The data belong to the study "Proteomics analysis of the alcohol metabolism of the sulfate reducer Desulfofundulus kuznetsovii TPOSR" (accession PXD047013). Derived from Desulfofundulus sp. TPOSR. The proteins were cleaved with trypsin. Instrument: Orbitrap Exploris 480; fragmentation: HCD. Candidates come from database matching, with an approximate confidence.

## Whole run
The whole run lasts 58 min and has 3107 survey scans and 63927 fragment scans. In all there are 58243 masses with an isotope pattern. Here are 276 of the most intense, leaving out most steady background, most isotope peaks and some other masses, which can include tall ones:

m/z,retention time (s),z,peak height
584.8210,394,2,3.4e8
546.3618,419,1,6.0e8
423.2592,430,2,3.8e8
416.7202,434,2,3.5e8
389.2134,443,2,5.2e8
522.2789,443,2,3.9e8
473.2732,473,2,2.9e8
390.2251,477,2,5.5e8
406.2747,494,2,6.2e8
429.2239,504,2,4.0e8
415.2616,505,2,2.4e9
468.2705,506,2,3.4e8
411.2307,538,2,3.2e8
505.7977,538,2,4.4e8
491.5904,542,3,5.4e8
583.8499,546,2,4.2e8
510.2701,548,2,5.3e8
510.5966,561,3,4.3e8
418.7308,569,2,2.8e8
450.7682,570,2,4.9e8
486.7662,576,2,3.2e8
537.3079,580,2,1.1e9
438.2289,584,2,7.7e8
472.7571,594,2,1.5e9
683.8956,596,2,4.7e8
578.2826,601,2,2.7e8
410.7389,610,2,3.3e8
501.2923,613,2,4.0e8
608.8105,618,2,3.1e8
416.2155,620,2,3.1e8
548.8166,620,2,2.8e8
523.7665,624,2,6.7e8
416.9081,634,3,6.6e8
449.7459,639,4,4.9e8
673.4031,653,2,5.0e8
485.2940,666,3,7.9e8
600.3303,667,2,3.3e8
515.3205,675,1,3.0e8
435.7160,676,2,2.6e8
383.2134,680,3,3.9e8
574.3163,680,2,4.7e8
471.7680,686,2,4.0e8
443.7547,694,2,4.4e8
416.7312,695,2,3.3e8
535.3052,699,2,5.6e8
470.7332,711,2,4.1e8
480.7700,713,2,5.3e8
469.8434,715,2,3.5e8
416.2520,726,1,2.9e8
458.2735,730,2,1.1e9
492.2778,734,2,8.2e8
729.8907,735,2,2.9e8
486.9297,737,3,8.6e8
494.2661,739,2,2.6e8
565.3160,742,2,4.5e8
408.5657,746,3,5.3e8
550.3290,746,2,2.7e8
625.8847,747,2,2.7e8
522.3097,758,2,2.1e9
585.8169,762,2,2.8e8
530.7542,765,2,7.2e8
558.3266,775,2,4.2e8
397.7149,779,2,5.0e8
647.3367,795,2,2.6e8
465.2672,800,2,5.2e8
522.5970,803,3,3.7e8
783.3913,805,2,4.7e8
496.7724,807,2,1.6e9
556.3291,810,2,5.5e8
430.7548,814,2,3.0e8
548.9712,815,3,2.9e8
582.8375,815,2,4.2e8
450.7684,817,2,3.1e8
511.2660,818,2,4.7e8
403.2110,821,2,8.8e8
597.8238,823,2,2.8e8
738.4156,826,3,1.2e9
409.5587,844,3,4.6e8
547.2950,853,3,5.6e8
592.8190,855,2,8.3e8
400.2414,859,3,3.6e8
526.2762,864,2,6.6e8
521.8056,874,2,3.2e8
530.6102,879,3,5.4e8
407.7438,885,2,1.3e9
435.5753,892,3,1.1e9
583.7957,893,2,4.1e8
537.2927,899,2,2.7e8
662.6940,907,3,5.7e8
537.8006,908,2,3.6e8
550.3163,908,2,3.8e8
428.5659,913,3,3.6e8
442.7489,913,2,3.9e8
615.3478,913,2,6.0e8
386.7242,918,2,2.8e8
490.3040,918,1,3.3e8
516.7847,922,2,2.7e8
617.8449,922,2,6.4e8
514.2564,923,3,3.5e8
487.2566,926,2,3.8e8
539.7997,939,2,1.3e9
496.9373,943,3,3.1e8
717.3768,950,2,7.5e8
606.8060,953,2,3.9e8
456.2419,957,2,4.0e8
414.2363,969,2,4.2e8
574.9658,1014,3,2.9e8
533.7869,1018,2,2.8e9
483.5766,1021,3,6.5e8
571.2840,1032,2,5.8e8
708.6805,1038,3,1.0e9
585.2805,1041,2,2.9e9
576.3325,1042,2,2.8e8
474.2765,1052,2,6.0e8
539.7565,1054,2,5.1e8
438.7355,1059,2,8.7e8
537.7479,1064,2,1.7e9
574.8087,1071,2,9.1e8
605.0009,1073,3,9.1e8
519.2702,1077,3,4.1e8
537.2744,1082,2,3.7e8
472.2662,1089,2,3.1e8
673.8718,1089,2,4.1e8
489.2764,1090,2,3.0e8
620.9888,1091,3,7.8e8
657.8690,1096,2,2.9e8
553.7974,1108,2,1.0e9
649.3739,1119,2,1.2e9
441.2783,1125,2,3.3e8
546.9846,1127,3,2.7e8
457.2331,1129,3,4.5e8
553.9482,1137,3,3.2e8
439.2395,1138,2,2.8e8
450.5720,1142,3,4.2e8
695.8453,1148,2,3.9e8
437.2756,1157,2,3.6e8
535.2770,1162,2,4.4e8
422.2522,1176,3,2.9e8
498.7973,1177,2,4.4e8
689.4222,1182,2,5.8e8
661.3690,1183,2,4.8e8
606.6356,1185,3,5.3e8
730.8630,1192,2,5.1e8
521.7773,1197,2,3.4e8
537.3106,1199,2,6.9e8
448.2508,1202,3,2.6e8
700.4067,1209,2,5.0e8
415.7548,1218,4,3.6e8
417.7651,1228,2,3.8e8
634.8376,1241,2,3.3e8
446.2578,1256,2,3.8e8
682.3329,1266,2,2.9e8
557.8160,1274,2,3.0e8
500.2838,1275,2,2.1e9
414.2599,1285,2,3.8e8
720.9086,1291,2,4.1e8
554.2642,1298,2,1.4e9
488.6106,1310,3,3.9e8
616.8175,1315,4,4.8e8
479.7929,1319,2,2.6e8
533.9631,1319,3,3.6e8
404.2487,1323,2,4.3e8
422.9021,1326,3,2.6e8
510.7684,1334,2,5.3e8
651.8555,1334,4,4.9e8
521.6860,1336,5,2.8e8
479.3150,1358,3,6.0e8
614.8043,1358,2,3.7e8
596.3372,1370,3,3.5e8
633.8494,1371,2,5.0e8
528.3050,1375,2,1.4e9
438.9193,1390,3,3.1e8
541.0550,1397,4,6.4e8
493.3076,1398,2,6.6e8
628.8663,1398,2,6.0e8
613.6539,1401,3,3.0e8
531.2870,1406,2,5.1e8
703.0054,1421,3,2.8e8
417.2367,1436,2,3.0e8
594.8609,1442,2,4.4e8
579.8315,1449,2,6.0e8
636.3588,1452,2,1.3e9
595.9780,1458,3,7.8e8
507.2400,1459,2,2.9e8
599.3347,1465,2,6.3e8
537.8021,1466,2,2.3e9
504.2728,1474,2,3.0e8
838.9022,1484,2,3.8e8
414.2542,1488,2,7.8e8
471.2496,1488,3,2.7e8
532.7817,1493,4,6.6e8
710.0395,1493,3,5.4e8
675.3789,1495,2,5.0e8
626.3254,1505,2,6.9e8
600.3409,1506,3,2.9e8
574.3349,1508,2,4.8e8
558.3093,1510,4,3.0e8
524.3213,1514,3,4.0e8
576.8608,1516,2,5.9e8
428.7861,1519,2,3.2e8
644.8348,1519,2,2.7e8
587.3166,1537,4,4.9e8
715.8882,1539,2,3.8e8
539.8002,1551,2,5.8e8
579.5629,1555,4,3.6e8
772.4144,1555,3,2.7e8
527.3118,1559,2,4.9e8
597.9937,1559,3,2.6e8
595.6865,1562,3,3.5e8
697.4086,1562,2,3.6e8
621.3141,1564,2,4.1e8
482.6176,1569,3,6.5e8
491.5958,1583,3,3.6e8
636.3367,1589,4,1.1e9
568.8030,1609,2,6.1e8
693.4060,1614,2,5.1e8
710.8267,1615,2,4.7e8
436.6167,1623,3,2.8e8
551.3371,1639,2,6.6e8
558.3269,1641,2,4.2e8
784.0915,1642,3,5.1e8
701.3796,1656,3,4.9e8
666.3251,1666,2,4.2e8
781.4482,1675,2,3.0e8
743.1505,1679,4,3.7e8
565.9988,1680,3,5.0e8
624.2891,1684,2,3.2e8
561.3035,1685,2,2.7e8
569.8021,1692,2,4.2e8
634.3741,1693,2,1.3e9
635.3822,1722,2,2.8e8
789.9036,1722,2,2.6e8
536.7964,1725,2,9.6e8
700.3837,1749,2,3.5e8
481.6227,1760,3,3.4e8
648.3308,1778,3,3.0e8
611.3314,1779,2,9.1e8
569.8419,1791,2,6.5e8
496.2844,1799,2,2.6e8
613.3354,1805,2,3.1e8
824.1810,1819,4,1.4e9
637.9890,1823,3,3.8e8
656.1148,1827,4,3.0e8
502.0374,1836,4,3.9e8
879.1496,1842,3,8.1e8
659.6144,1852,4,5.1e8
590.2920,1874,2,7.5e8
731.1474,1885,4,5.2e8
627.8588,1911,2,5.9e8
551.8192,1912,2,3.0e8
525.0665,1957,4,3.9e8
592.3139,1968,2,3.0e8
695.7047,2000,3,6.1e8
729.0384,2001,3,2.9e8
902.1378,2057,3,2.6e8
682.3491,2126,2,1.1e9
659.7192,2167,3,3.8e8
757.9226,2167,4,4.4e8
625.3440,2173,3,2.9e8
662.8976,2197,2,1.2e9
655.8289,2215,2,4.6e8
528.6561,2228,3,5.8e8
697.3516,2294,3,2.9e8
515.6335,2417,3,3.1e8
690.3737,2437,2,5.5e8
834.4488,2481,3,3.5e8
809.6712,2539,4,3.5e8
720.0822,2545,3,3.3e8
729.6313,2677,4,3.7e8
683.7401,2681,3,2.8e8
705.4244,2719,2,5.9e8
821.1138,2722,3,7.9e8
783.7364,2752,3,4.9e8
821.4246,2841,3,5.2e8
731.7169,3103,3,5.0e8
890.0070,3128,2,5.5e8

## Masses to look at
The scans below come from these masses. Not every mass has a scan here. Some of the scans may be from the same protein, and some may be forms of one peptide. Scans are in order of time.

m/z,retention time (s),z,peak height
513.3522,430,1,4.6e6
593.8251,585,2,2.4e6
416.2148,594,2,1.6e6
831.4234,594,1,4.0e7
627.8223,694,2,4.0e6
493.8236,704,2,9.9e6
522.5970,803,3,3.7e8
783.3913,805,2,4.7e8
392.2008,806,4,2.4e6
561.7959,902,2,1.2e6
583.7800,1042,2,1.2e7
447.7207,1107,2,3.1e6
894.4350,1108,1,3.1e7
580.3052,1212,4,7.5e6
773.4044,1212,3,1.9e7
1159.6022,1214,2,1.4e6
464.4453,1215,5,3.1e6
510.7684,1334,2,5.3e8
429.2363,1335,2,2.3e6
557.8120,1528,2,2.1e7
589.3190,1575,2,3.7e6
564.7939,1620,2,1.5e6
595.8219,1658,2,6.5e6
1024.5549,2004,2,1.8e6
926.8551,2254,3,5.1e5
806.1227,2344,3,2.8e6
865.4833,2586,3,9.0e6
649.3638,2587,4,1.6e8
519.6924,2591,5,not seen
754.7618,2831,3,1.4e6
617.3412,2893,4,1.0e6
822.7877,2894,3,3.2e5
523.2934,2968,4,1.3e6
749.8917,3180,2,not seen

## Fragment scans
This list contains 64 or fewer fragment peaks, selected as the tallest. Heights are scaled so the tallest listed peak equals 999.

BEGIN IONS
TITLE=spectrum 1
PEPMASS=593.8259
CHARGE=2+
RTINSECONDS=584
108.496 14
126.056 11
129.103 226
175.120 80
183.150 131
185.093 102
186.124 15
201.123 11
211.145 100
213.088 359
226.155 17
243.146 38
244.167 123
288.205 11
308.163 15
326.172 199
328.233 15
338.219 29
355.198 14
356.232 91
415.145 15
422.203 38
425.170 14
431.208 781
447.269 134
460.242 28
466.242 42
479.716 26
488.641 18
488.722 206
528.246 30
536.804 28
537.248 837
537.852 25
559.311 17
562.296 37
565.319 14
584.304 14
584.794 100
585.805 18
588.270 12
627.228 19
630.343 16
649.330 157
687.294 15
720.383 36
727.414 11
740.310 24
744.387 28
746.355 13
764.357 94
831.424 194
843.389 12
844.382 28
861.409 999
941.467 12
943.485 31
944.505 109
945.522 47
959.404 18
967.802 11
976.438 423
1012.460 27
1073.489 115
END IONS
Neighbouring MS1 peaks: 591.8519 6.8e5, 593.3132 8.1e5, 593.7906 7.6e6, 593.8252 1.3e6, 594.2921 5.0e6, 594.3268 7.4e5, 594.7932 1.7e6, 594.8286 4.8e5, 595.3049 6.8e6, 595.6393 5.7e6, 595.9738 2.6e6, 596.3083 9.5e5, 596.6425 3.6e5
Peak assignments: 244.167 -> y2 +PK, 460.242 -> y4 +SE, 559.311 -> y5 +V, 630.343 -> y6 +A, 744.387 -> y7 +N, 831.424 -> y8 +S, 944.505 -> y9 +I, 536.804 -> y10++ +K, 565.319 -> y11++ +G, 243.146 -> b3 +GGK, 356.232 -> b4 +I, 727.414 -> b8, 943.485 -> b10 +SE, 129.103 -> y1-H2O, 226.155 -> y2-H2O, 355.198 -> y3-H2O, 338.219 -> b4-H2O, 328.233 -> a4
Leading candidate: GGKISNAVSEPK (probable, 90%)
Source protein: Dissimilatory sulfite reductase beta subunit (SAMN02745219_00873, A0A1M6DA33, Desulfofundulus thermosubterraneus)

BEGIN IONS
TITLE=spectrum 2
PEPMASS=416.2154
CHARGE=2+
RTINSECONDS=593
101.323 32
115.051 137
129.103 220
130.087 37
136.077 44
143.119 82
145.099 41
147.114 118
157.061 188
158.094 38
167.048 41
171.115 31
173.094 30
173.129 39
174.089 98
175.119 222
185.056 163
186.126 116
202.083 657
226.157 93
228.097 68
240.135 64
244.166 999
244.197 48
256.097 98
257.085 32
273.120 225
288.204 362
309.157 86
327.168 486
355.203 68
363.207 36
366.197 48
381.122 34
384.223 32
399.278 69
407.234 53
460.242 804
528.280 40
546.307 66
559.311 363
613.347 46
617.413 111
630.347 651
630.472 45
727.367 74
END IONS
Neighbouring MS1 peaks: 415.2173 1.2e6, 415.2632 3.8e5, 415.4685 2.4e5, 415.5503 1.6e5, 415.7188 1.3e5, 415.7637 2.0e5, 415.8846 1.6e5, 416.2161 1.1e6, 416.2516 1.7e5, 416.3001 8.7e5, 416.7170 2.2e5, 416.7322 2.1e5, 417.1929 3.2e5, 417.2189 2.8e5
Compared with scan 1, this peptide measures about 355.22 Da lighter. The peaks in common include that scan's y2, y4, y5 and y6.
Peak assignments: 147.114 -> y1 +K, 244.166 -> y2 +P, 460.242 -> y4 +SE, 559.311 -> y5 +V, 630.347 -> y6 +A, 202.083 -> b2 +SN, 273.120 -> b3 +A, 129.103 -> y1-H2O, 130.087 -> y1-NH3, 226.157 -> y2-H2O, 355.203 -> y3-H2O, 727.367 -> y7-NH3, 185.056 -> b2-NH3, 256.097 -> b3-NH3, 174.089 -> a2, 143.119 -> internal AV-CO, 171.115 -> internal AV
Leading candidate: SNAVSEPK (confident, 99%)
Source protein: Dissimilatory sulfite reductase beta subunit (SAMN02745219_00873, A0A1M6DA33, Desulfofundulus thermosubterraneus)

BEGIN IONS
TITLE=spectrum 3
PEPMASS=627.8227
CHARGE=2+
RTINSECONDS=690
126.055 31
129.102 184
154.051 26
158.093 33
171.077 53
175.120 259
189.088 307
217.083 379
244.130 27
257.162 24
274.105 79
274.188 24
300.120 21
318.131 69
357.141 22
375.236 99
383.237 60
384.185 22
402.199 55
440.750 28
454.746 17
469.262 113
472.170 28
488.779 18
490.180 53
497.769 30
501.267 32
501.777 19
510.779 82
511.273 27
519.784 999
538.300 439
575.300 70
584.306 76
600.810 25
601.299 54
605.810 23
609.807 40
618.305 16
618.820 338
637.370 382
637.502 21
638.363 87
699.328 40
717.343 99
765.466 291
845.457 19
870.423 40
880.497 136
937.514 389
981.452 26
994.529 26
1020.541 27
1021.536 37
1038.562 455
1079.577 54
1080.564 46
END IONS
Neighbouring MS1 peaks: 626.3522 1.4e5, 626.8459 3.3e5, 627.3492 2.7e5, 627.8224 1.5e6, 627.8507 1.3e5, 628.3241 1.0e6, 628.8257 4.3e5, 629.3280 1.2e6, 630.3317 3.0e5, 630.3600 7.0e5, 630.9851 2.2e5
Peak assignments: 175.120 -> y1 +R, 274.188 -> y2 +V, 375.236 -> y3 +T, 538.300 -> y4 +Y, 637.370 -> y5 +V, 765.466 -> y6 +K, 383.237 -> y6++, 880.497 -> y7 +D, 440.750 -> y7++, 937.514 -> y8 +G, 469.262 -> y8++, 1038.562 -> y9 +T, 519.784 -> y9++, 584.306 -> y10++ +E, 217.083 -> b2 +SE, 318.131 -> b3 +T, 490.180 -> b5 +GD, 717.343 -> b7 +KV, 981.452 -> b9 +YT, 158.093 -> y1-NH3, 257.162 -> y2-NH3, 1020.541 -> y9-H2O, 1021.536 -> y9-NH3, 510.779 -> y9-H2O++, 511.273 -> y9-NH3++, 575.300 -> y10-H2O++, 300.120 -> b3-H2O, 357.141 -> b4-H2O, 472.170 -> b5-H2O, 699.328 -> b7-H2O, 189.088 -> a2, 618.820 -> parent-H2O++, 244.130 -> internal DK, 274.105 -> internal TGD, 402.199 -> internal TGDK
Leading candidate: SETGDKVYTVR (confident, 99%)
Source protein: Dissimilatory sulfite reductase beta subunit (SAMN02745219_00873, A0A1M6DA33, Desulfofundulus thermosubterraneus)

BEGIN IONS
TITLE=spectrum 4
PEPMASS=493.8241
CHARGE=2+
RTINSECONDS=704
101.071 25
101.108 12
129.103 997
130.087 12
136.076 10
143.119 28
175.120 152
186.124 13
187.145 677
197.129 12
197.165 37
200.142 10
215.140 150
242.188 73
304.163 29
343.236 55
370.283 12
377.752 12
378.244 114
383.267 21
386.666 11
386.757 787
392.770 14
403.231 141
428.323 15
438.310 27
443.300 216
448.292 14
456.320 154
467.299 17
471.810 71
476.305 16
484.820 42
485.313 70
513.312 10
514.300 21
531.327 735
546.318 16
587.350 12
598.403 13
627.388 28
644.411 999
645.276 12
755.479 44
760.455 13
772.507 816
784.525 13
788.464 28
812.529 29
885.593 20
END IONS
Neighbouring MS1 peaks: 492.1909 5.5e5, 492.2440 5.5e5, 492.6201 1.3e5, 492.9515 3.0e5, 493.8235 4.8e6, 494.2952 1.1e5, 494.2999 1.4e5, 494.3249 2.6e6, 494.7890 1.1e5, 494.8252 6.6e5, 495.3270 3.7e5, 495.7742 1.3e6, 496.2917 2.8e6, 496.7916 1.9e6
Peak assignments: 175.120 -> y1 +R, 304.163 -> y2 +E, 403.231 -> y3 +V, 531.327 -> y4 +K, 644.411 -> y5 +I, 772.507 -> y6 +K, 386.757 -> y6++, 885.593 -> y7 +L, 443.300 -> y7++, 215.140 -> b2 +TL, 343.236 -> b3 +K, 456.320 -> b4 +I, 812.529 -> b7 +KVE, 513.312 -> y4-H2O, 514.300 -> y4-NH3, 627.388 -> y5-NH3, 755.479 -> y6-NH3, 377.752 -> y6-H2O++, 378.244 -> y6-NH3++, 197.129 -> b2-H2O, 438.310 -> b4-H2O, 187.145 -> a2, 428.323 -> a4, 484.820 -> parent-H2O++, 485.313 -> parent-NH3++, 242.188 -> internal LK, 370.283 -> internal KIK, 101.108 -> Imm-K
Leading candidate: TLKIKVER (confident, 99%)
Source protein: Dissimilatory sulfite reductase beta subunit (SAMN02745219_00873, A0A1M6DA33, Desulfofundulus thermosubterraneus)

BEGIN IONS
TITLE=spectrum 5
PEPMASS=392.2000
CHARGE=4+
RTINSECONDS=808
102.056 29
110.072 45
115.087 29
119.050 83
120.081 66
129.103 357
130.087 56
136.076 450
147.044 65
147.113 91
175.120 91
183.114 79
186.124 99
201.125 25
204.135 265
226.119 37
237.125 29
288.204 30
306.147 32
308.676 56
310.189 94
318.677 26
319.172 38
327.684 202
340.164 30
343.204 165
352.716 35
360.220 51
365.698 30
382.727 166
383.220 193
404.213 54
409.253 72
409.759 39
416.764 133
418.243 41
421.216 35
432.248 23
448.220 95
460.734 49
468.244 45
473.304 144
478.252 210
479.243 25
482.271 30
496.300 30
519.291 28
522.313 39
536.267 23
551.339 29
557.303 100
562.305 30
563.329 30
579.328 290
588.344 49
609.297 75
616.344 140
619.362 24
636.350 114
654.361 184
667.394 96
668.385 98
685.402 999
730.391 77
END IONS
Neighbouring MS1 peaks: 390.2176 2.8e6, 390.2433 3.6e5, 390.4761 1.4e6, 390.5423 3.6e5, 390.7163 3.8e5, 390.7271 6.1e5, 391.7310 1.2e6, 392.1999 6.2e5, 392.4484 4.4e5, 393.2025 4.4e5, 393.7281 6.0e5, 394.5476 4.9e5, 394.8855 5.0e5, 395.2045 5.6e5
Peak assignments: 175.120 -> y1 +R, 418.243 -> y3 +KD, 519.291 -> y4 +T, 616.344 -> y5 +P, 308.676 -> y5++, 730.391 -> y6 +N, 365.698 -> y6++, 478.252 -> y8++ +PQ, 319.172 -> y8+++, 306.147 -> b5++, 421.216 -> y7-NH3++, 120.081 -> Imm-F, 136.076 -> Imm-Y
Leading candidate: FGKYDPQNPTKDR (confident, 99%)
Source protein: Dissimilatory sulfite reductase beta subunit (SAMN02745219_00873, A0A1M6DA33, Desulfofundulus thermosubterraneus)

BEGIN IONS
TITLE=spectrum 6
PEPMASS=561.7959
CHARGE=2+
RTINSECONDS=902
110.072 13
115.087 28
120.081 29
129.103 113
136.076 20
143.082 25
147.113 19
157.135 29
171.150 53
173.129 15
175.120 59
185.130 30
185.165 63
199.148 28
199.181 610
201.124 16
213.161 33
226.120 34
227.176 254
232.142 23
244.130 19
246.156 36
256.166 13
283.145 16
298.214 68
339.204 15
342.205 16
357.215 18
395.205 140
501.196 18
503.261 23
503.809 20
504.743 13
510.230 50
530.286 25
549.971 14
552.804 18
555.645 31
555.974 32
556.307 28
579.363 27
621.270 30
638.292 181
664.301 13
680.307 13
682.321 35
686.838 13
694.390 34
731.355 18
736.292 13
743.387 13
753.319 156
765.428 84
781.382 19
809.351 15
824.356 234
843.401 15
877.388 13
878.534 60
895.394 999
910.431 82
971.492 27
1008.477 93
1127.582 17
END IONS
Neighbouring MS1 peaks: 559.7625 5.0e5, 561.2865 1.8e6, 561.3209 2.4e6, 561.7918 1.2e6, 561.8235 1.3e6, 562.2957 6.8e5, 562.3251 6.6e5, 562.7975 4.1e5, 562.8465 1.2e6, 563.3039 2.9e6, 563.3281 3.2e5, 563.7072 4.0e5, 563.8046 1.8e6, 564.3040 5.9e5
Peak assignments: 175.120 -> y1 +R, 246.156 -> y2 +A, 682.321 -> y6, 781.382 -> y7 +V, 910.431 -> y8 +E, 213.161 -> b2 +IV, 342.205 -> b3 +E, 664.301 -> y6-H2O, 185.165 -> a2, 136.076 -> Imm-Y
Leading candidate: IVEVYASDAR (probable, 90%)
Source protein: Dissimilatory sulfite reductase beta subunit (SAMN02745219_00873, A0A1M6DA33, Desulfofundulus thermosubterraneus)

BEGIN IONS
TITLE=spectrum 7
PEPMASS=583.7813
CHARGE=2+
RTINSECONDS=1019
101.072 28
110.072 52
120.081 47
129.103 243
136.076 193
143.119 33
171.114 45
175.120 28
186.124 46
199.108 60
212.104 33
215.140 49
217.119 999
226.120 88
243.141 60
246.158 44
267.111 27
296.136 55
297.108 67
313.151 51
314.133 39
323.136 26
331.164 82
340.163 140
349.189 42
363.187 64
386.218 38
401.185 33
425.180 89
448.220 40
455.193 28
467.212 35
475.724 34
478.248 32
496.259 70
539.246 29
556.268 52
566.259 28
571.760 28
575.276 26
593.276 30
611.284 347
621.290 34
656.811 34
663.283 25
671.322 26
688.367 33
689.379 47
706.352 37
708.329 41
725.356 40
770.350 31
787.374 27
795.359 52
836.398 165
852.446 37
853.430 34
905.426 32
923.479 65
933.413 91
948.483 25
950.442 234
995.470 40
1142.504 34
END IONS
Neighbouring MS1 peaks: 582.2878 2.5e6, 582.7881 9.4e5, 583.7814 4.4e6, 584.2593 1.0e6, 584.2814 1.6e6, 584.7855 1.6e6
Peak assignments: 217.119 -> y2 +PT, 331.164 -> y3 +N, 496.259 -> b4, 611.284 -> b5 +D, 836.398 -> b7 +PQ, 950.442 -> b8 +N, 475.724 -> b8++, 199.108 -> y2-H2O, 313.151 -> y3-H2O, 314.133 -> y3-NH3, 539.246 -> y5-NH3, 478.248 -> b4-H2O, 593.276 -> b5-H2O, 933.413 -> b8-NH3, 467.212 -> b8-NH3++, 186.124 -> internal GK, 212.104 -> internal NP, 226.120 -> internal PQ, 340.163 -> internal PQN, 349.189 -> internal GKY, 455.193 -> internal DPQN, 101.072 -> Imm-Q, 120.081 -> Imm-F, 136.076 -> Imm-Y
Leading candidate: FGKYDPQNPT (confident, 99%)
Source protein: Dissimilatory sulfite reductase beta subunit (SAMN02745219_00873, A0A1M6DA33, Desulfofundulus thermosubterraneus)

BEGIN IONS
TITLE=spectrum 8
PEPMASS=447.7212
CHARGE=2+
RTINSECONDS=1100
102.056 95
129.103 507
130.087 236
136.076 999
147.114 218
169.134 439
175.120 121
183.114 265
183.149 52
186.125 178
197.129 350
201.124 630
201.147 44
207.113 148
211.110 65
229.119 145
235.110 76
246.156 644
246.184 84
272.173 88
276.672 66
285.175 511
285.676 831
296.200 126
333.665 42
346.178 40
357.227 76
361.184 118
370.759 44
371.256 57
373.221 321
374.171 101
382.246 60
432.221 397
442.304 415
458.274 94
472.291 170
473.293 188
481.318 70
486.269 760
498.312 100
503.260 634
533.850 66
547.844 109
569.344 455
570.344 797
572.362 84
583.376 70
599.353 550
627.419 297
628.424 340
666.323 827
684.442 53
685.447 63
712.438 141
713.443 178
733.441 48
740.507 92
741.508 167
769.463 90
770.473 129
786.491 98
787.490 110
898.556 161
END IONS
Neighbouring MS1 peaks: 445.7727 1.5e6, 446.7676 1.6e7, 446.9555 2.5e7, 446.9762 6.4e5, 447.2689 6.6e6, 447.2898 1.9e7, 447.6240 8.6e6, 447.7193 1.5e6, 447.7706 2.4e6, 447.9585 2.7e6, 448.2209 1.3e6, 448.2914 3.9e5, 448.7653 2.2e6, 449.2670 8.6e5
Peak assignments: 175.120 -> y1 +R, 246.156 -> y2 +A, 361.184 -> y3 +D, 432.221 -> y4 +A, 503.260 -> y5 +A, 666.323 -> y6 +Y, 333.665 -> y6++, 229.119 -> b2 +EV, 211.110 -> b2-H2O, 374.171 -> b3-H2O, 102.056 -> a1, 201.124 -> a2, 136.076 -> Imm-Y
Leading candidate: EVYAADAR (confident, 99%)
Source protein: a variant or close relative of Dissimilatory sulfite reductase beta subunit (SAMN02745219_00873, A0A1M6DA33, Desulfofundulus thermosubterraneus)

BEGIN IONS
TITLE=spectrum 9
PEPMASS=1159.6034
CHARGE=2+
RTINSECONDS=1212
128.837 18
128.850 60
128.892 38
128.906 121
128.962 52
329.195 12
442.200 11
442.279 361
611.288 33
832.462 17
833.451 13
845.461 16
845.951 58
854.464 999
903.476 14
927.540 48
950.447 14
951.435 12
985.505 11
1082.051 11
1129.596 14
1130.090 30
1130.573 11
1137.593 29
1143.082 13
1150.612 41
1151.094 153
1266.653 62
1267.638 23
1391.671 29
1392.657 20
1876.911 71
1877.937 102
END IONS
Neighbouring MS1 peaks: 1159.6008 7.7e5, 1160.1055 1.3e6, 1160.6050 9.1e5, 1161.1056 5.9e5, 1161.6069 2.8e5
Peak assignments: 329.195 -> y3 +GPR, 442.279 -> y4 +I, 927.540 -> y8, 854.464 -> y15++, 611.288 -> b5, 950.447 -> b8 +PQN, 1391.671 -> b12, 1876.911 -> b16, 845.461 -> y15-H2O++, 845.951 -> y15-NH3++, 903.476 -> y16-NH3++, 1150.612 -> parent-H2O++, 1151.094 -> parent-NH3++
Leading candidate: FGKYDPQNPTKDRITDIGPR (probable, 90%)
Source protein: Dissimilatory sulfite reductase beta subunit (SAMN02745219_00873, A0A1M6DA33, Desulfofundulus thermosubterraneus)

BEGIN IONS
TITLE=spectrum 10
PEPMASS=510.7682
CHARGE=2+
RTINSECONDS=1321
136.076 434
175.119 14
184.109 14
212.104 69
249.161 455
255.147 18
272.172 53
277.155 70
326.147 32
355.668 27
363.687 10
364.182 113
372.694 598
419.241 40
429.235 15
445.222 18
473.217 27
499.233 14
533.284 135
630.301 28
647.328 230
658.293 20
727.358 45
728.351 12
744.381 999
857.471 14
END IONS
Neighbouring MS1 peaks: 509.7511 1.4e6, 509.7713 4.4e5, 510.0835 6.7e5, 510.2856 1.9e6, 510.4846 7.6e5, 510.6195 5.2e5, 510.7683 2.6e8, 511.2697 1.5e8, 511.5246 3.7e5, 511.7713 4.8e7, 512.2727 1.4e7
Peak assignments: 175.119 -> y1 +R, 272.172 -> y2 +P, 419.241 -> y3 +F, 533.284 -> y4 +N, 647.328 -> y5 +N, 744.381 -> y6 +P, 372.694 -> y6++, 857.471 -> y7 +L, 429.235 -> y7++, 277.155 -> b2 +YL, 255.147 -> y2-NH3, 630.301 -> y5-NH3, 727.358 -> y6-NH3, 364.182 -> y6-NH3++, 249.161 -> a2, 184.109 -> internal PN-CO, 212.104 -> internal PN, 326.147 -> internal PNN, 473.217 -> internal PNNF, 136.076 -> Imm-Y
Leading candidate: YLPNNFPR (confident, 99%)
Source protein: Dissimilatory sulfite reductase beta subunit (SAMN02745219_00873, A0A1M6DA33, Desulfofundulus thermosubterraneus)

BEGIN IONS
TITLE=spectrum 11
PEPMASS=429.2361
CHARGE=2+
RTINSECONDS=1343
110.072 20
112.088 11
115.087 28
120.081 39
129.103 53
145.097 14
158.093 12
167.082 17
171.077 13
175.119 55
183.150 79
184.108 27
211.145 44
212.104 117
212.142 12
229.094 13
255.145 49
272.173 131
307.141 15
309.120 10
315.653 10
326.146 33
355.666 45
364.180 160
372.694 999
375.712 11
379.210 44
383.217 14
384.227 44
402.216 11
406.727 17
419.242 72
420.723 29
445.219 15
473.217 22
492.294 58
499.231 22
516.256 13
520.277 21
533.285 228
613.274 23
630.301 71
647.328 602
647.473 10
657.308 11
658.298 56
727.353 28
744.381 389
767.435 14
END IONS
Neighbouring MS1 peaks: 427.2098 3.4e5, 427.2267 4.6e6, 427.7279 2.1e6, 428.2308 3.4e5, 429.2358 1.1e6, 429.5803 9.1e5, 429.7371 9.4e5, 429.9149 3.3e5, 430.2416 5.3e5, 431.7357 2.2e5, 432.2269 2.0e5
Against scan 10, the neutral mass is about 163.06 Da lighter. The two peak together, so the shorter may have broken off the longer in the ion source. Shared peaks include that scan's y1, y2, y3, y4, y5, y6 and y6++.
Peak assignments: 175.119 -> y1 +R, 272.173 -> y2 +P, 419.242 -> y3 +F, 533.285 -> y4 +N, 647.328 -> y5 +N, 744.381 -> y6 +P, 372.694 -> y6++, 211.145 -> b2 +LP, 158.093 -> y1-NH3, 255.145 -> y2-NH3, 402.216 -> y3-NH3, 516.256 -> y4-NH3, 630.301 -> y5-NH3, 315.653 -> y5-NH3++, 727.353 -> y6-NH3, 364.180 -> y6-NH3++, 183.150 -> a2, 420.723 -> parent-NH3++, 184.108 -> internal PN-CO, 212.104 -> internal PN, 229.094 -> internal NN, 326.146 -> internal PNN, 473.217 -> internal PNNF, 112.088 -> Imm-R-NH3, 120.081 -> Imm-F
Leading candidate: LPNNFPR (confident, 99%)
Source protein: Dissimilatory sulfite reductase beta subunit (SAMN02745219_00873, A0A1M6DA33, Desulfofundulus thermosubterraneus)

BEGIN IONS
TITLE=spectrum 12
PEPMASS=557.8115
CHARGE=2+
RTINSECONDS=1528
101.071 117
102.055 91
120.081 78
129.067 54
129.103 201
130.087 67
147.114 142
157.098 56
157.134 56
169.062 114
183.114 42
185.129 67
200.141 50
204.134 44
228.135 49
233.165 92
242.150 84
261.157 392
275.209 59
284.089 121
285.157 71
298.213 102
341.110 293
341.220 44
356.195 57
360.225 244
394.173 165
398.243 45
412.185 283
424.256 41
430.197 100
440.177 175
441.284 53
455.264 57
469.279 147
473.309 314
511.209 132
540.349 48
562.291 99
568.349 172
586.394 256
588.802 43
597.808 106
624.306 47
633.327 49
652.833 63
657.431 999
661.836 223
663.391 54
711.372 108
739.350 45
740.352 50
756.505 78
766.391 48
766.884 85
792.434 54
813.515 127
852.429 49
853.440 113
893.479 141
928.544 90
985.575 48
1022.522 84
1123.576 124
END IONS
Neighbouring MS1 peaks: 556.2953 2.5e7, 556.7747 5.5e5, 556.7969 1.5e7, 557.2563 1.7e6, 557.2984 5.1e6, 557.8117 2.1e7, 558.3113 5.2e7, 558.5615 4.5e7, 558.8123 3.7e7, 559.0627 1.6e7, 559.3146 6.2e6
Peak assignments: 147.114 -> y1 +K, 204.134 -> y2 +G, 261.157 -> y3 +G, 360.225 -> y4 +V, 473.309 -> y5 +L, 586.394 -> y6 +I, 657.431 -> y7 +A, 756.505 -> y8 +V, 813.515 -> y9 +G, 928.544 -> y10 +D, 985.575 -> y11 +G, 129.103 -> y1-H2O, 130.087 -> y1-NH3, 169.062 -> b2-H2O, 284.089 -> b3-H2O, 341.110 -> b4-H2O, 440.177 -> b5-H2O, 624.306 -> b7-H2O, 893.479 -> b10-H2O, 102.055 -> a1, 157.098 -> internal GV, 228.135 -> internal GVA, 298.213 -> internal AIL, 341.220 -> internal GVAI
Leading candidate: EGDGVAILVGGK (confident, 99%)
Source protein: Dissimilatory sulfite reductase beta subunit (SAMN02745219_00873, A0A1M6DA33, Desulfofundulus thermosubterraneus)
Probable co-eluting peptide: LAGGVAVIQVGAATETEMKEKK, 4+, precursor 558.31. Ions: 185.129 -> b2, 242.150 -> b3, 275.209 -> y2, 398.243 -> b5, 469.279 -> b6, 568.349 -> b7, 663.391 -> y5, 792.434 -> y6, 1022.522 -> y8, 1123.576 -> y9

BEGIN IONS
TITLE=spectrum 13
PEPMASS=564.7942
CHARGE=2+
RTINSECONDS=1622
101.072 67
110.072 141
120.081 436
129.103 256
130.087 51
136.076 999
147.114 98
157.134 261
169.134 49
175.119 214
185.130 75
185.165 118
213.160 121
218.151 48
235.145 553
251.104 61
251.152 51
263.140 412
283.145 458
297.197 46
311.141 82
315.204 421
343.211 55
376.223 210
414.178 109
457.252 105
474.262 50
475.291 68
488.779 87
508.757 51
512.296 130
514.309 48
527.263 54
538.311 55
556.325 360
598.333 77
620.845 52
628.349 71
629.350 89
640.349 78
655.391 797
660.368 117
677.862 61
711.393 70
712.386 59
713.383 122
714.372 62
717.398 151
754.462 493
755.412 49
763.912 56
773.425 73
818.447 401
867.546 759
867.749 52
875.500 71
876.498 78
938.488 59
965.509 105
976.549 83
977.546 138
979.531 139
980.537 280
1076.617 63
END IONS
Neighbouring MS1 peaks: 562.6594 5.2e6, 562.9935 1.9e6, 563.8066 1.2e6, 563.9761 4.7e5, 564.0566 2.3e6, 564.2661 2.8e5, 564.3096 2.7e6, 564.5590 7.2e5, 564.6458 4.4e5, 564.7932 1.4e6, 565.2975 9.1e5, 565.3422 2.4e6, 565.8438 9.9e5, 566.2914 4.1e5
Peak assignments: 147.114 -> y1 +K, 218.151 -> y2 +A, 315.204 -> y3 +P, 660.368 -> y6 +MTL, 717.398 -> y7 +G, 818.447 -> y8 +T, 965.509 -> y9 +F, 311.141 -> b2 +YF, 129.103 -> y1-H2O, 130.087 -> y1-NH3, 474.262 -> y9-H2O++, 283.145 -> a2, 120.081 -> Imm-F, 136.076 -> Imm-Y
Leading candidate: YFTGMTLPAK (confident, 99%)
Source protein: Dissimilatory sulfite reductase beta subunit (SAMN02745219_00873, A0A1M6DA33, Desulfofundulus thermosubterraneus)

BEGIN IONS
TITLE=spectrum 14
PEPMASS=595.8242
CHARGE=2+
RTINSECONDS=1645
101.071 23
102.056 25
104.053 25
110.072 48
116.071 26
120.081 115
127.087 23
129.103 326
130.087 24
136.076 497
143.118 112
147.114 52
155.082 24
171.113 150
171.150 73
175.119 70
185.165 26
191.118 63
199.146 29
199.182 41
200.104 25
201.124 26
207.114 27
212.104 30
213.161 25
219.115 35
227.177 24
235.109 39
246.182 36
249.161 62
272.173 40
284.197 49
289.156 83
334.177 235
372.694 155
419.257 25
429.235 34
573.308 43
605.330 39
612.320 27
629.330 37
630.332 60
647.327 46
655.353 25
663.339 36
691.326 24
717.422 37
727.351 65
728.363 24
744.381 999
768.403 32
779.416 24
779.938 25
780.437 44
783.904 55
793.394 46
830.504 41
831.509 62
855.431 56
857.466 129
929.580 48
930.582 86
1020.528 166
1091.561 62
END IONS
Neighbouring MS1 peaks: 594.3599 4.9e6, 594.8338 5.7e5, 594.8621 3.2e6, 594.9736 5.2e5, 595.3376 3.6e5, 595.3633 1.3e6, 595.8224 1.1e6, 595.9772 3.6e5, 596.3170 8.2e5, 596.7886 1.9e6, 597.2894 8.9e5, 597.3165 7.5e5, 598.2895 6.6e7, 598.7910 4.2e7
Compared with scan 10, this peptide measures about 170.11 Da heavier. The peaks in common include scan 10's y1, y2, y5, y6, y6++, y7 and y7++.
Peak assignments: 175.119 -> y1 +R, 272.173 -> y2 +P, 647.327 -> y5 +NNF, 744.381 -> y6 +P, 372.694 -> y6++, 857.466 -> y7 +L, 429.235 -> y7++, 1020.528 -> y8 +Y, 1091.561 -> y9 +A, 171.113 -> b2 +VA, 334.177 -> b3 +Y, 727.351 -> y6-NH3, 143.118 -> a2, 207.114 -> internal AY-CO, 212.104 -> internal PN, 235.109 -> internal AY, 120.081 -> Imm-F, 136.076 -> Imm-Y
Leading candidate: VAYLPNNFPR (confident, 99%)
Source protein: Dissimilatory sulfite reductase beta subunit (SAMN02745219_00873, A0A1M6DA33, Desulfofundulus thermosubterraneus)

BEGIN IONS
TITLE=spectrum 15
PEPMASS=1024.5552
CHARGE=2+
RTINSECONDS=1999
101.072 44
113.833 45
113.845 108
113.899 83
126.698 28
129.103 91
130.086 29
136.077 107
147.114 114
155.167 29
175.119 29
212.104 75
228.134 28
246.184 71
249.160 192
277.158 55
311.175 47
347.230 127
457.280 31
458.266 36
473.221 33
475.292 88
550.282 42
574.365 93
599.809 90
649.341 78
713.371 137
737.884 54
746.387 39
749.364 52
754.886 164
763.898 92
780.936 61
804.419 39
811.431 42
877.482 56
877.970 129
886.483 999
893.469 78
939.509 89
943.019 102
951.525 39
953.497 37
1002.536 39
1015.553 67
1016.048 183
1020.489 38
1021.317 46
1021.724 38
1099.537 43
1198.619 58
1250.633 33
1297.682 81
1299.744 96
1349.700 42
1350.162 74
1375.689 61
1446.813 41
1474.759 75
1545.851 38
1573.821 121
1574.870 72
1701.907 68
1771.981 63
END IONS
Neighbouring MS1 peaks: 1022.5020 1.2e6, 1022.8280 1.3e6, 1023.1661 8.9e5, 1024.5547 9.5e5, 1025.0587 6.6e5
Relative to scan 10, this peptide measures about 1027.57 Da heavier. Shared peaks include that scan's b2. Moved by the same mass, divided by the ion's charge: that scan's y2 to 1299.744 (y11 here), y3 to 1446.813 (y12 here), y6 to 1771.981 (y15 here), y6++ to 886.483 (y15++ here), y7++ to 943.019 (y16++ here).
Peak assignments: 147.114 -> y1 +K, 246.184 -> y2 +V, 347.230 -> y3 +T, 475.292 -> y4 +Q, 574.365 -> y5 +V, 1299.744 -> y11, 1446.813 -> y12 +F, 780.936 -> y13++ +N, 1771.981 -> y15 +PN, 886.483 -> y15++, 943.019 -> y16++ +L, 277.158 -> b2 +YL, 749.364 -> b6, 1002.536 -> b8 +PR, 1375.689 -> b11 +FPE, 1474.759 -> b12 +V, 737.884 -> b12++, 1573.821 -> b13 +V, 1701.907 -> b14 +Q, 129.103 -> y1-H2O, 130.086 -> y1-NH3, 457.280 -> y4-H2O, 458.266 -> y4-NH3, 877.482 -> y15-H2O++, 877.970 -> y15-NH3++, 893.469 -> b15-NH3++, 249.160 -> a2, 1015.553 -> parent-H2O++, 1016.048 -> parent-NH3++, 212.104 -> internal PN, 228.134 -> internal VQ, 473.221 -> internal PNNF, 101.072 -> Imm-Q, 136.077 -> Imm-Y
Leading candidate: YLPNNFPRFPEVVQTVK (confident, 99%)
Source protein: Dissimilatory sulfite reductase beta subunit (SAMN02745219_00873, A0A1M6DA33, Desulfofundulus thermosubterraneus)

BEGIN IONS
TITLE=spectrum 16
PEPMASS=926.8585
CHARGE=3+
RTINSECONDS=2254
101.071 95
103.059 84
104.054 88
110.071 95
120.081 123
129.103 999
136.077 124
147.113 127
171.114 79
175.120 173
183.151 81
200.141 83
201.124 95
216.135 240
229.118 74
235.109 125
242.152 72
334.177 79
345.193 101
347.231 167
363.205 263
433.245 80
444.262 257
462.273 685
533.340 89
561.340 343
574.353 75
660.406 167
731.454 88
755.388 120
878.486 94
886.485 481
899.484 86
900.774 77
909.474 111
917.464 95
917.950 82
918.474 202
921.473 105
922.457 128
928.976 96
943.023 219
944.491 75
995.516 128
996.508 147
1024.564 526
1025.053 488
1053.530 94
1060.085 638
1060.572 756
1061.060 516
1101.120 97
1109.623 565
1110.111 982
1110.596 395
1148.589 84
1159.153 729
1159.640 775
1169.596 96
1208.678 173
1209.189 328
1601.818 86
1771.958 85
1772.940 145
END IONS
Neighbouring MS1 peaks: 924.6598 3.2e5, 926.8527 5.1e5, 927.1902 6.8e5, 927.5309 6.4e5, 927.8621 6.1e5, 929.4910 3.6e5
Compared with scan 15, this peptide measures about 730.46 Da heavier. The peaks in common include that scan's y1, y3, y5, y15, y15++ and y16++.
Peak assignments: 147.113 -> y1 +K, 347.231 -> y3 +TV, 574.353 -> y5 +VQ, 1771.958 -> y15, 886.485 -> y15++, 943.023 -> y16++ +L, 1024.564 -> y17++ +Y, 1060.085 -> y18++ +A, 1109.623 -> y19++ +V, 1159.153 -> y20++ +V, 1208.678 -> y21++ +V, 235.109 -> b2 +FS, 363.205 -> b3 +K, 462.273 -> b4 +V, 561.340 -> b5 +V, 660.406 -> b6 +V, 731.454 -> b7 +A, 129.103 -> y1-H2O, 345.193 -> b3-H2O, 444.262 -> b4-H2O, 171.114 -> internal VA, 201.124 -> internal TV, 216.135 -> internal SK, 229.118 -> internal EV, 334.177 -> internal VAY, 433.245 -> internal VVAY, 101.071 -> Imm-Q, 120.081 -> Imm-F, 136.077 -> Imm-Y, 1209.189 -> y21++ 13C
Leading candidate: FSKVVVAYLPNNFPRFPEVVQTVK (probable, 90%)
Source protein: Dissimilatory sulfite reductase beta subunit (SAMN02745219_00873, A0A1M6DA33, Desulfofundulus thermosubterraneus)

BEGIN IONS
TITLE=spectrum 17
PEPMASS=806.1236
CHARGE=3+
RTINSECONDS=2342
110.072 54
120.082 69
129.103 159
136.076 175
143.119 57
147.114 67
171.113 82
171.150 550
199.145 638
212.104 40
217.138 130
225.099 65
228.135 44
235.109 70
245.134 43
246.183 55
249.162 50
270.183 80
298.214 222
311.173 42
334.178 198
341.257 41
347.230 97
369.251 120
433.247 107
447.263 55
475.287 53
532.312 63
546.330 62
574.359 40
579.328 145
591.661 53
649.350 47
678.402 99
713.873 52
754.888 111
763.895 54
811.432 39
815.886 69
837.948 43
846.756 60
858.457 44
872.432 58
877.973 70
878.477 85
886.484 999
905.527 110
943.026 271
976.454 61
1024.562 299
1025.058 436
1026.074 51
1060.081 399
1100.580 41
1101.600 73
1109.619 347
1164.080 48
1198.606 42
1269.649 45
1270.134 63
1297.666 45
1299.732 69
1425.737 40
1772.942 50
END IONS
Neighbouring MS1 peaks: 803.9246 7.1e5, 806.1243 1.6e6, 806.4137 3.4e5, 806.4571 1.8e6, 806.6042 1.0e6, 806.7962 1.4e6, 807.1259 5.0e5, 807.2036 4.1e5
Compared with scan 16, this peptide measures about 362.20 Da lighter. The peaks in common include scan 16's y1, y3, y5, y15++, y16++, y17++, y18++ and y19++. Moved by the same mass: scan 16's b7 to 369.251 (b4 here).
Peak assignments: 147.114 -> y1 +K, 246.183 -> y2 +V, 347.230 -> y3 +T, 475.287 -> y4 +Q, 574.359 -> y5 +V, 1299.732 -> y11, 837.948 -> y14++ +NNF, 886.484 -> y15++ +P, 943.026 -> y16++ +L, 1024.562 -> y17++ +Y, 1060.081 -> y18++ +A, 1109.619 -> y19++ +V, 199.145 -> b2 +VV, 298.214 -> b3 +V, 369.251 -> b4 +A, 532.312 -> b5 +Y, 129.103 -> y1-H2O, 877.973 -> y15-NH3++, 1100.580 -> b10-NH3, 171.150 -> a2, 341.257 -> a4, 143.119 -> internal VA-CO, 171.113 -> internal VA, 212.104 -> internal PN, 228.135 -> internal VQ, 235.109 -> internal AY, 270.183 -> internal VVA, 334.178 -> internal VAY, 433.247 -> internal VVAY, 447.263 -> internal VAYL, 120.082 -> Imm-F, 136.076 -> Imm-Y, 878.477 -> y15-NH3++ 13C, 1025.058 -> y17++ 13C
Leading candidate: VVVAYLPNNFPRFPEVVQTVK (confident, 99%)
Source protein: Dissimilatory sulfite reductase beta subunit (SAMN02745219_00873, A0A1M6DA33, Desulfofundulus thermosubterraneus)

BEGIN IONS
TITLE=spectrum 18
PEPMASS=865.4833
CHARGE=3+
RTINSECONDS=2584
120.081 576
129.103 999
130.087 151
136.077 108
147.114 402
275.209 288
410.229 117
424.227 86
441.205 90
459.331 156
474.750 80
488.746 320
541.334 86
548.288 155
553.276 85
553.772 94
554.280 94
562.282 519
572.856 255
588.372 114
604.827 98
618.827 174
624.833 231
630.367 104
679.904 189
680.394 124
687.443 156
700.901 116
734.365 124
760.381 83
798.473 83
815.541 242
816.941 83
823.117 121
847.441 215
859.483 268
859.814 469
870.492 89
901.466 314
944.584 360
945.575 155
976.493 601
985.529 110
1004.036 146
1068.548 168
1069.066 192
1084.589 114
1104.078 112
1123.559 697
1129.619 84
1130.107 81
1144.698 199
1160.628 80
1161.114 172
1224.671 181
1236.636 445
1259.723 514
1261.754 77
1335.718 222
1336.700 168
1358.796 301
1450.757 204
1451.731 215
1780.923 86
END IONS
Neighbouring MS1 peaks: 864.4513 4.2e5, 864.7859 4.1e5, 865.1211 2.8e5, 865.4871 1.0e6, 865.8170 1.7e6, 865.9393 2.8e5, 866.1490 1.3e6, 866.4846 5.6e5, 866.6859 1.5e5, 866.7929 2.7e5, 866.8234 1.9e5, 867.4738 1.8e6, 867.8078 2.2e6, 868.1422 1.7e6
Peak assignments: 147.114 -> y1 +K, 275.209 -> y2 +K, 459.331 -> y4 +AL, 588.372 -> y5 +E, 687.443 -> y6 +V, 815.541 -> y7 +K, 944.584 -> y8 +E, 1144.698 -> y10 +SL, 572.856 -> y10++, 1259.723 -> y11 +D, 630.367 -> y11++, 1358.796 -> y12 +V, 679.904 -> y12++, 734.365 -> b6, 847.441 -> b7 +I, 424.227 -> b7++, 976.493 -> b8 +E, 488.746 -> b8++, 1123.559 -> b9 +F, 562.282 -> b9++, 1236.636 -> b10 +I, 618.827 -> b10++, 1335.718 -> b11 +V, 1450.757 -> b12 +D, 1004.036 -> b17++, 1068.548 -> b18++ +E, 1104.078 -> b19++ +A, 1160.628 -> b20++ +L, 1224.671 -> b21++ +K, 129.103 -> y1-H2O, 130.087 -> y1-NH3, 553.276 -> b9-H2O++, 553.772 -> b9-NH3++, 760.381 -> b13-H2O++, 816.941 -> b14-H2O++, 859.483 -> parent-H2O+++, 859.814 -> parent-NH3+++, 120.081 -> Imm-F
Leading candidate: FTTRNNIEFIVDSLEKVEALKK (confident, 99%)
Source protein: Dissimilatory sulfite reductase beta subunit (SAMN02745219_00873, A0A1M6DA33, Desulfofundulus thermosubterraneus)

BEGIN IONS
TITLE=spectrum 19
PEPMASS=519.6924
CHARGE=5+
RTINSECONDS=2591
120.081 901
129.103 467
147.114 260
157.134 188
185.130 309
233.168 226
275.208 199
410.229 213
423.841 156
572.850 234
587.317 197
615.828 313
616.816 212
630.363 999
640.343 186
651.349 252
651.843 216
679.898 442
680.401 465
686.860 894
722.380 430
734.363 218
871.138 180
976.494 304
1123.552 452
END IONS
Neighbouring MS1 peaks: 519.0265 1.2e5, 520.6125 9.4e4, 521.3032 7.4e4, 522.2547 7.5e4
The same neutral mass as scan 18, in a different charge state and at about the same time. Shared peaks include scan 18's b6, b8, b9, y1, y2, y10++, y11++ and y12++.
Peak assignments: 147.114 -> y1 +K, 275.208 -> y2 +K, 572.850 -> y10++, 630.363 -> y11++ +D, 679.898 -> y12++ +V, 734.363 -> b6, 976.494 -> b8 +IE, 1123.552 -> b9 +F, 129.103 -> y1-H2O, 157.134 -> internal AL-CO, 185.130 -> internal AL, 120.081 -> Imm-F, 680.401 -> y12++ 13C
Leading candidate: FTTRNNIEFIVDSLEKVEALKK (probable, 90%)
Source protein: Dissimilatory sulfite reductase beta subunit (SAMN02745219_00873, A0A1M6DA33, Desulfofundulus thermosubterraneus)

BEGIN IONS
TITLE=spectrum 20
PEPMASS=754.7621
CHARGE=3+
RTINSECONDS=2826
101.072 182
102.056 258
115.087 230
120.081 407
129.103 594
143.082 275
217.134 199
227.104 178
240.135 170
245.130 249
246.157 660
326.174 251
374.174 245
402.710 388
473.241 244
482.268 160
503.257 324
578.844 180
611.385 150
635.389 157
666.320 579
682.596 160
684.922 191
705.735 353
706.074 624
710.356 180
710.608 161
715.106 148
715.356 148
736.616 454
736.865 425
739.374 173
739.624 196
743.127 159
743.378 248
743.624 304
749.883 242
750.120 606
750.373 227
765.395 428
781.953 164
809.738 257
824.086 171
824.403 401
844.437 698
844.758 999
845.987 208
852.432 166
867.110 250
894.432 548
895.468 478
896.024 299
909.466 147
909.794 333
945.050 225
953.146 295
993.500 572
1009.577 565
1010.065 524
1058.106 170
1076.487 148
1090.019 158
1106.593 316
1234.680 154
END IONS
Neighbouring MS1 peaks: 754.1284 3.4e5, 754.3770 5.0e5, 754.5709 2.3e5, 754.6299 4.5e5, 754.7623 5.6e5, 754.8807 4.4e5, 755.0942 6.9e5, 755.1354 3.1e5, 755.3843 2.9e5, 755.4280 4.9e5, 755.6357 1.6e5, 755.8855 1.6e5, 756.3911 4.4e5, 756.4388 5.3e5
Compared with scan 8, this peptide measures about 1367.84 Da heavier. Shared peaks include scan 8's y2, y5 and y6.
Peak assignments: 246.157 -> y2 +AR, 503.257 -> y5 +AAD, 666.320 -> y6 +Y, 765.395 -> y7 +V, 894.432 -> y8 +E, 845.987 -> y15++, 945.050 -> y17++ +VV, 1009.577 -> y18++ +E, 1058.106 -> y19++ +P, 705.735 -> y19+++, 245.130 -> b2 +FP, 374.174 -> b3 +E, 473.241 -> b4 +V, 684.922 -> b12++, 217.134 -> a2, 326.174 -> internal PEV, 102.056 -> Imm-E, 120.081 -> Imm-F, 706.074 -> y19+++ 13C
Leading candidate: FPEVVNTVKKIIEVYAADAR (probable, 90%)
Source protein: a variant or close relative of Dissimilatory sulfite reductase beta subunit (SAMN02745219_00873, A0A1M6DA33, Desulfofundulus thermosubterraneus)

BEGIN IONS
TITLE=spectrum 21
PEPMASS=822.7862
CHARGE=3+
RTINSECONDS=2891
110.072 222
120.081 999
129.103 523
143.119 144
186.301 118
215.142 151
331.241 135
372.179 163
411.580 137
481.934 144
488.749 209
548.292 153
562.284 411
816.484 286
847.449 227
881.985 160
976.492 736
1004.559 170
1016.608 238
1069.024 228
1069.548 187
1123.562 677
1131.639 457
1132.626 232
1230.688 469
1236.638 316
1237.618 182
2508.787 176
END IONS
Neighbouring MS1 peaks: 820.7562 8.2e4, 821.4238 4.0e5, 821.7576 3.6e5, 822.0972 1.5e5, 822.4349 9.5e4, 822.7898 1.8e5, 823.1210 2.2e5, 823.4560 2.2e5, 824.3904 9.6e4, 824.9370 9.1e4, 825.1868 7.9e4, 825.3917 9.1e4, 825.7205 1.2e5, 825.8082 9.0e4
Compared with scan 18, this peptide measures about 128.09 Da lighter. Recurring here: scan 18's b7, b8, b8++, b9, b9++ and b10. Moved by the same mass: that scan's y8 to 816.484 (y7 here), y10 to 1016.608 (y9 here), y11 to 1131.639 (y10 here), y12 to 1230.688 (y11 here).
Peak assignments: 816.484 -> y7, 1016.608 -> y9 +SL, 1131.639 -> y10 +D, 1230.688 -> y11 +V, 847.449 -> b7, 976.492 -> b8 +E, 488.749 -> b8++, 1123.562 -> b9 +F, 562.284 -> b9++, 1236.638 -> b10 +I, 129.103 -> y1-H2O, 120.081 -> Imm-F
Leading candidate: FTTRNNIEFIVDSLEKVEALK (probable, 90%)
Source protein: Dissimilatory sulfite reductase beta subunit (SAMN02745219_00873, A0A1M6DA33, Desulfofundulus thermosubterraneus)

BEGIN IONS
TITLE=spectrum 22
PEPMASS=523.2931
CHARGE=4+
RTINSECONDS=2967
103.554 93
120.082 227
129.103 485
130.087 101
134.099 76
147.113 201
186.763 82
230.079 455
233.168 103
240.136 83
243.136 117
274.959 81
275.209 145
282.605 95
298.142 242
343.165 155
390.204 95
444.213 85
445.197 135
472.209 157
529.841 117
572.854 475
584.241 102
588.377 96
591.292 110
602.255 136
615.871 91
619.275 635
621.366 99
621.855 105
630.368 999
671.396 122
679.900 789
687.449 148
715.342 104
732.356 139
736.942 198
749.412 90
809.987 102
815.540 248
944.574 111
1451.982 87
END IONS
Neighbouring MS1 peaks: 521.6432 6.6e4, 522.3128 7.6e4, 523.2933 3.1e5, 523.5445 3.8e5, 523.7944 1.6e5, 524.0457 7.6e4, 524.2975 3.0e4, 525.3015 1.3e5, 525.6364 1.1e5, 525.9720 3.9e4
Relative to scan 19, this peptide measures about 504.28 Da lighter. Recurring here: scan 19's y1, y2, y10++, y11++ and y12++. Moved by the same mass: that scan's b6 to 230.079 (b2 here), b8 to 472.209 (b4 here), b9 to 619.275 (b5 here).
Peak assignments: 147.113 -> y1 +K, 275.209 -> y2 +K, 588.377 -> y5 +EAL, 687.449 -> y6 +V, 815.540 -> y7 +K, 944.574 -> y8 +E, 572.854 -> y10++ +SL, 630.368 -> y11++ +D, 679.900 -> y12++ +V, 809.987 -> y14++ +FI, 230.079 -> b2 +NN(deam), 343.165 -> b3 +I, 472.209 -> b4 +E, 619.275 -> b5 +F, 732.356 -> b6 +I, 129.103 -> y1-H2O, 130.087 -> y1-NH3, 621.366 -> y11-H2O++, 621.855 -> y11-NH3++, 671.396 -> y12-NH3++, 602.255 -> b5-NH3, 715.342 -> b6-NH3, 444.213 -> a4, 243.136 -> internal IE, 390.204 -> internal IEF, 445.197 -> internal DSLE, 120.082 -> Imm-F
Leading candidate: NN(deam)IEFIVDSLEKVEALKK (likely, 65%) / N(deam)NIEFIVDSLEKVEALKK (unlikely, 35%)
Source protein: Dissimilatory sulfite reductase beta subunit (SAMN02745219_00873, A0A1M6DA33, Desulfofundulus thermosubterraneus)

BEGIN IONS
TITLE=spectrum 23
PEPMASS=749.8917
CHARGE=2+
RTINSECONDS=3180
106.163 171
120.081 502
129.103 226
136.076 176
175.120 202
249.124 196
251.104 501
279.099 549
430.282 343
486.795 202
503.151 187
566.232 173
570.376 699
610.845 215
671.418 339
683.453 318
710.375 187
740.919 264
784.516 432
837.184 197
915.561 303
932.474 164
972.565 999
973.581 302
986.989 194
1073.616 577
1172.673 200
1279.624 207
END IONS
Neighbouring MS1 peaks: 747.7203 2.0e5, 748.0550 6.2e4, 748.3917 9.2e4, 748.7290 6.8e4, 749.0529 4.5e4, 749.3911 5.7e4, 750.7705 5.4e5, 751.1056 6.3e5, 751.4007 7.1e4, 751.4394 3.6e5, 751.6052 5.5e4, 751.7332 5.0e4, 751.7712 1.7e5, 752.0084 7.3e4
Peak assignments: 175.120 -> y1 +R, 570.376 -> y5, 683.453 -> y6 +L, 784.516 -> y7 +T, 915.561 -> y8 +M, 972.565 -> y9 +G, 486.795 -> y9++, 1073.616 -> y10 +T, 610.845 -> y11++ +F, 279.099 -> b2 +DY, 566.232 -> b5-H2O, 251.104 -> a2, 249.124 -> internal FT, 120.081 -> Imm-F, 136.076 -> Imm-Y
Leading candidate: DYFTGMTLPAKVR (confident, 99%)
Source protein: Dissimilatory sulfite reductase beta subunit (SAMN02745219_00873, A0A1M6DA33, Desulfofundulus thermosubterraneus)

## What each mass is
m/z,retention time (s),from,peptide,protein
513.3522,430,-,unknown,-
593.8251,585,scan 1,GGKISNAVSEPK,Dissimilatory sulfite reductase beta subunit (A0A1M6DA33)
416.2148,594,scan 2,SNAVSEPK,Dissimilatory sulfite reductase beta subunit (A0A1M6DA33)
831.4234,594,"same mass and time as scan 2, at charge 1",SNAVSEPK,Dissimilatory sulfite reductase beta subunit (A0A1M6DA33)
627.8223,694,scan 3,SETGDKVYTVR,Dissimilatory sulfite reductase beta subunit (A0A1M6DA33)
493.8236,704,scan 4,TLKIKVER,Dissimilatory sulfite reductase beta subunit (A0A1M6DA33)
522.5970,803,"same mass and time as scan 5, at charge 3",FGKYDPQNPTKDR,Dissimilatory sulfite reductase beta subunit (A0A1M6DA33)
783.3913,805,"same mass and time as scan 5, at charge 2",FGKYDPQNPTKDR,Dissimilatory sulfite reductase beta subunit (A0A1M6DA33)
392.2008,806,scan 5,FGKYDPQNPTKDR,Dissimilatory sulfite reductase beta subunit (A0A1M6DA33)
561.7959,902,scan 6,IVEVYASDAR,Dissimilatory sulfite reductase beta subunit (A0A1M6DA33)
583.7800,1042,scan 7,FGKYDPQNPT,Dissimilatory sulfite reductase beta subunit (A0A1M6DA33)
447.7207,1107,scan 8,EVYAADAR,a variant or close relative of Dissimilatory sulfite reductase beta subunit (A0A1M6DA33)
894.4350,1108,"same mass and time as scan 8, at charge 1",EVYAADAR,a variant or close relative of Dissimilatory sulfite reductase beta subunit (A0A1M6DA33)
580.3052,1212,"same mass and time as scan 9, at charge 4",FGKYDPQNPTKDRITDIGPR,Dissimilatory sulfite reductase beta subunit (A0A1M6DA33)
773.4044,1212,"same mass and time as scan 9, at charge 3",FGKYDPQNPTKDRITDIGPR,Dissimilatory sulfite reductase beta subunit (A0A1M6DA33)
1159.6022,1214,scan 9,FGKYDPQNPTKDRITDIGPR,Dissimilatory sulfite reductase beta subunit (A0A1M6DA33)
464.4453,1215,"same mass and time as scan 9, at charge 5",FGKYDPQNPTKDRITDIGPR,Dissimilatory sulfite reductase beta subunit (A0A1M6DA33)
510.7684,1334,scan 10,YLPNNFPR,Dissimilatory sulfite reductase beta subunit (A0A1M6DA33)
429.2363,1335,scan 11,LPNNFPR,Dissimilatory sulfite reductase beta subunit (A0A1M6DA33)
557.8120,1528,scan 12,EGDGVAILVGGK,Dissimilatory sulfite reductase beta subunit (A0A1M6DA33)
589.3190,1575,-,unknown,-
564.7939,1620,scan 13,YFTGMTLPAK,Dissimilatory sulfite reductase beta subunit (A0A1M6DA33)
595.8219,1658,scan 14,VAYLPNNFPR,Dissimilatory sulfite reductase beta subunit (A0A1M6DA33)
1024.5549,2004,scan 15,YLPNNFPRFPEVVQTVK,Dissimilatory sulfite reductase beta subunit (A0A1M6DA33)
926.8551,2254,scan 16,FSKVVVAYLPNNFPRFPEVVQTVK,Dissimilatory sulfite reductase beta subunit (A0A1M6DA33)
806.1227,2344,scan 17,VVVAYLPNNFPRFPEVVQTVK,Dissimilatory sulfite reductase beta subunit (A0A1M6DA33)
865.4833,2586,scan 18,FTTRNNIEFIVDSLEKVEALKK,Dissimilatory sulfite reductase beta subunit (A0A1M6DA33)
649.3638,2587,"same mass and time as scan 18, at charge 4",FTTRNNIEFIVDSLEKVEALKK,Dissimilatory sulfite reductase beta subunit (A0A1M6DA33)
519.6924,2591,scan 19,FTTRNNIEFIVDSLEKVEALKK,Dissimilatory sulfite reductase beta subunit (A0A1M6DA33)
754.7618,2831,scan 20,FPEVVNTVKKIIEVYAADAR,a variant or close relative of Dissimilatory sulfite reductase beta subunit (A0A1M6DA33)
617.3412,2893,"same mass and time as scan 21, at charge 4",FTTRNNIEFIVDSLEKVEALK,Dissimilatory sulfite reductase beta subunit (A0A1M6DA33)
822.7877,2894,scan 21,FTTRNNIEFIVDSLEKVEALK,Dissimilatory sulfite reductase beta subunit (A0A1M6DA33)
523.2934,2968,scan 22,NN(deam)IEFIVDSLEKVEALKK (site uncertain),Dissimilatory sulfite reductase beta subunit (A0A1M6DA33)
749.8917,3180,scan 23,DYFTGMTLPAKVR,Dissimilatory sulfite reductase beta subunit (A0A1M6DA33)

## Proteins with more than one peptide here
- Scans 1, 2, 3, 4, 5, 6, 7, 8, 9, 10, 11, 12, 13, 14, 15, 16, 17, 18, 19, 20, 21, 22 and 23: 22 peptides of Dissimilatory sulfite reductase beta subunit (SAMN02745219_00873, A0A1M6DA33, Desulfofundulus thermosubterraneus) or of its close relatives.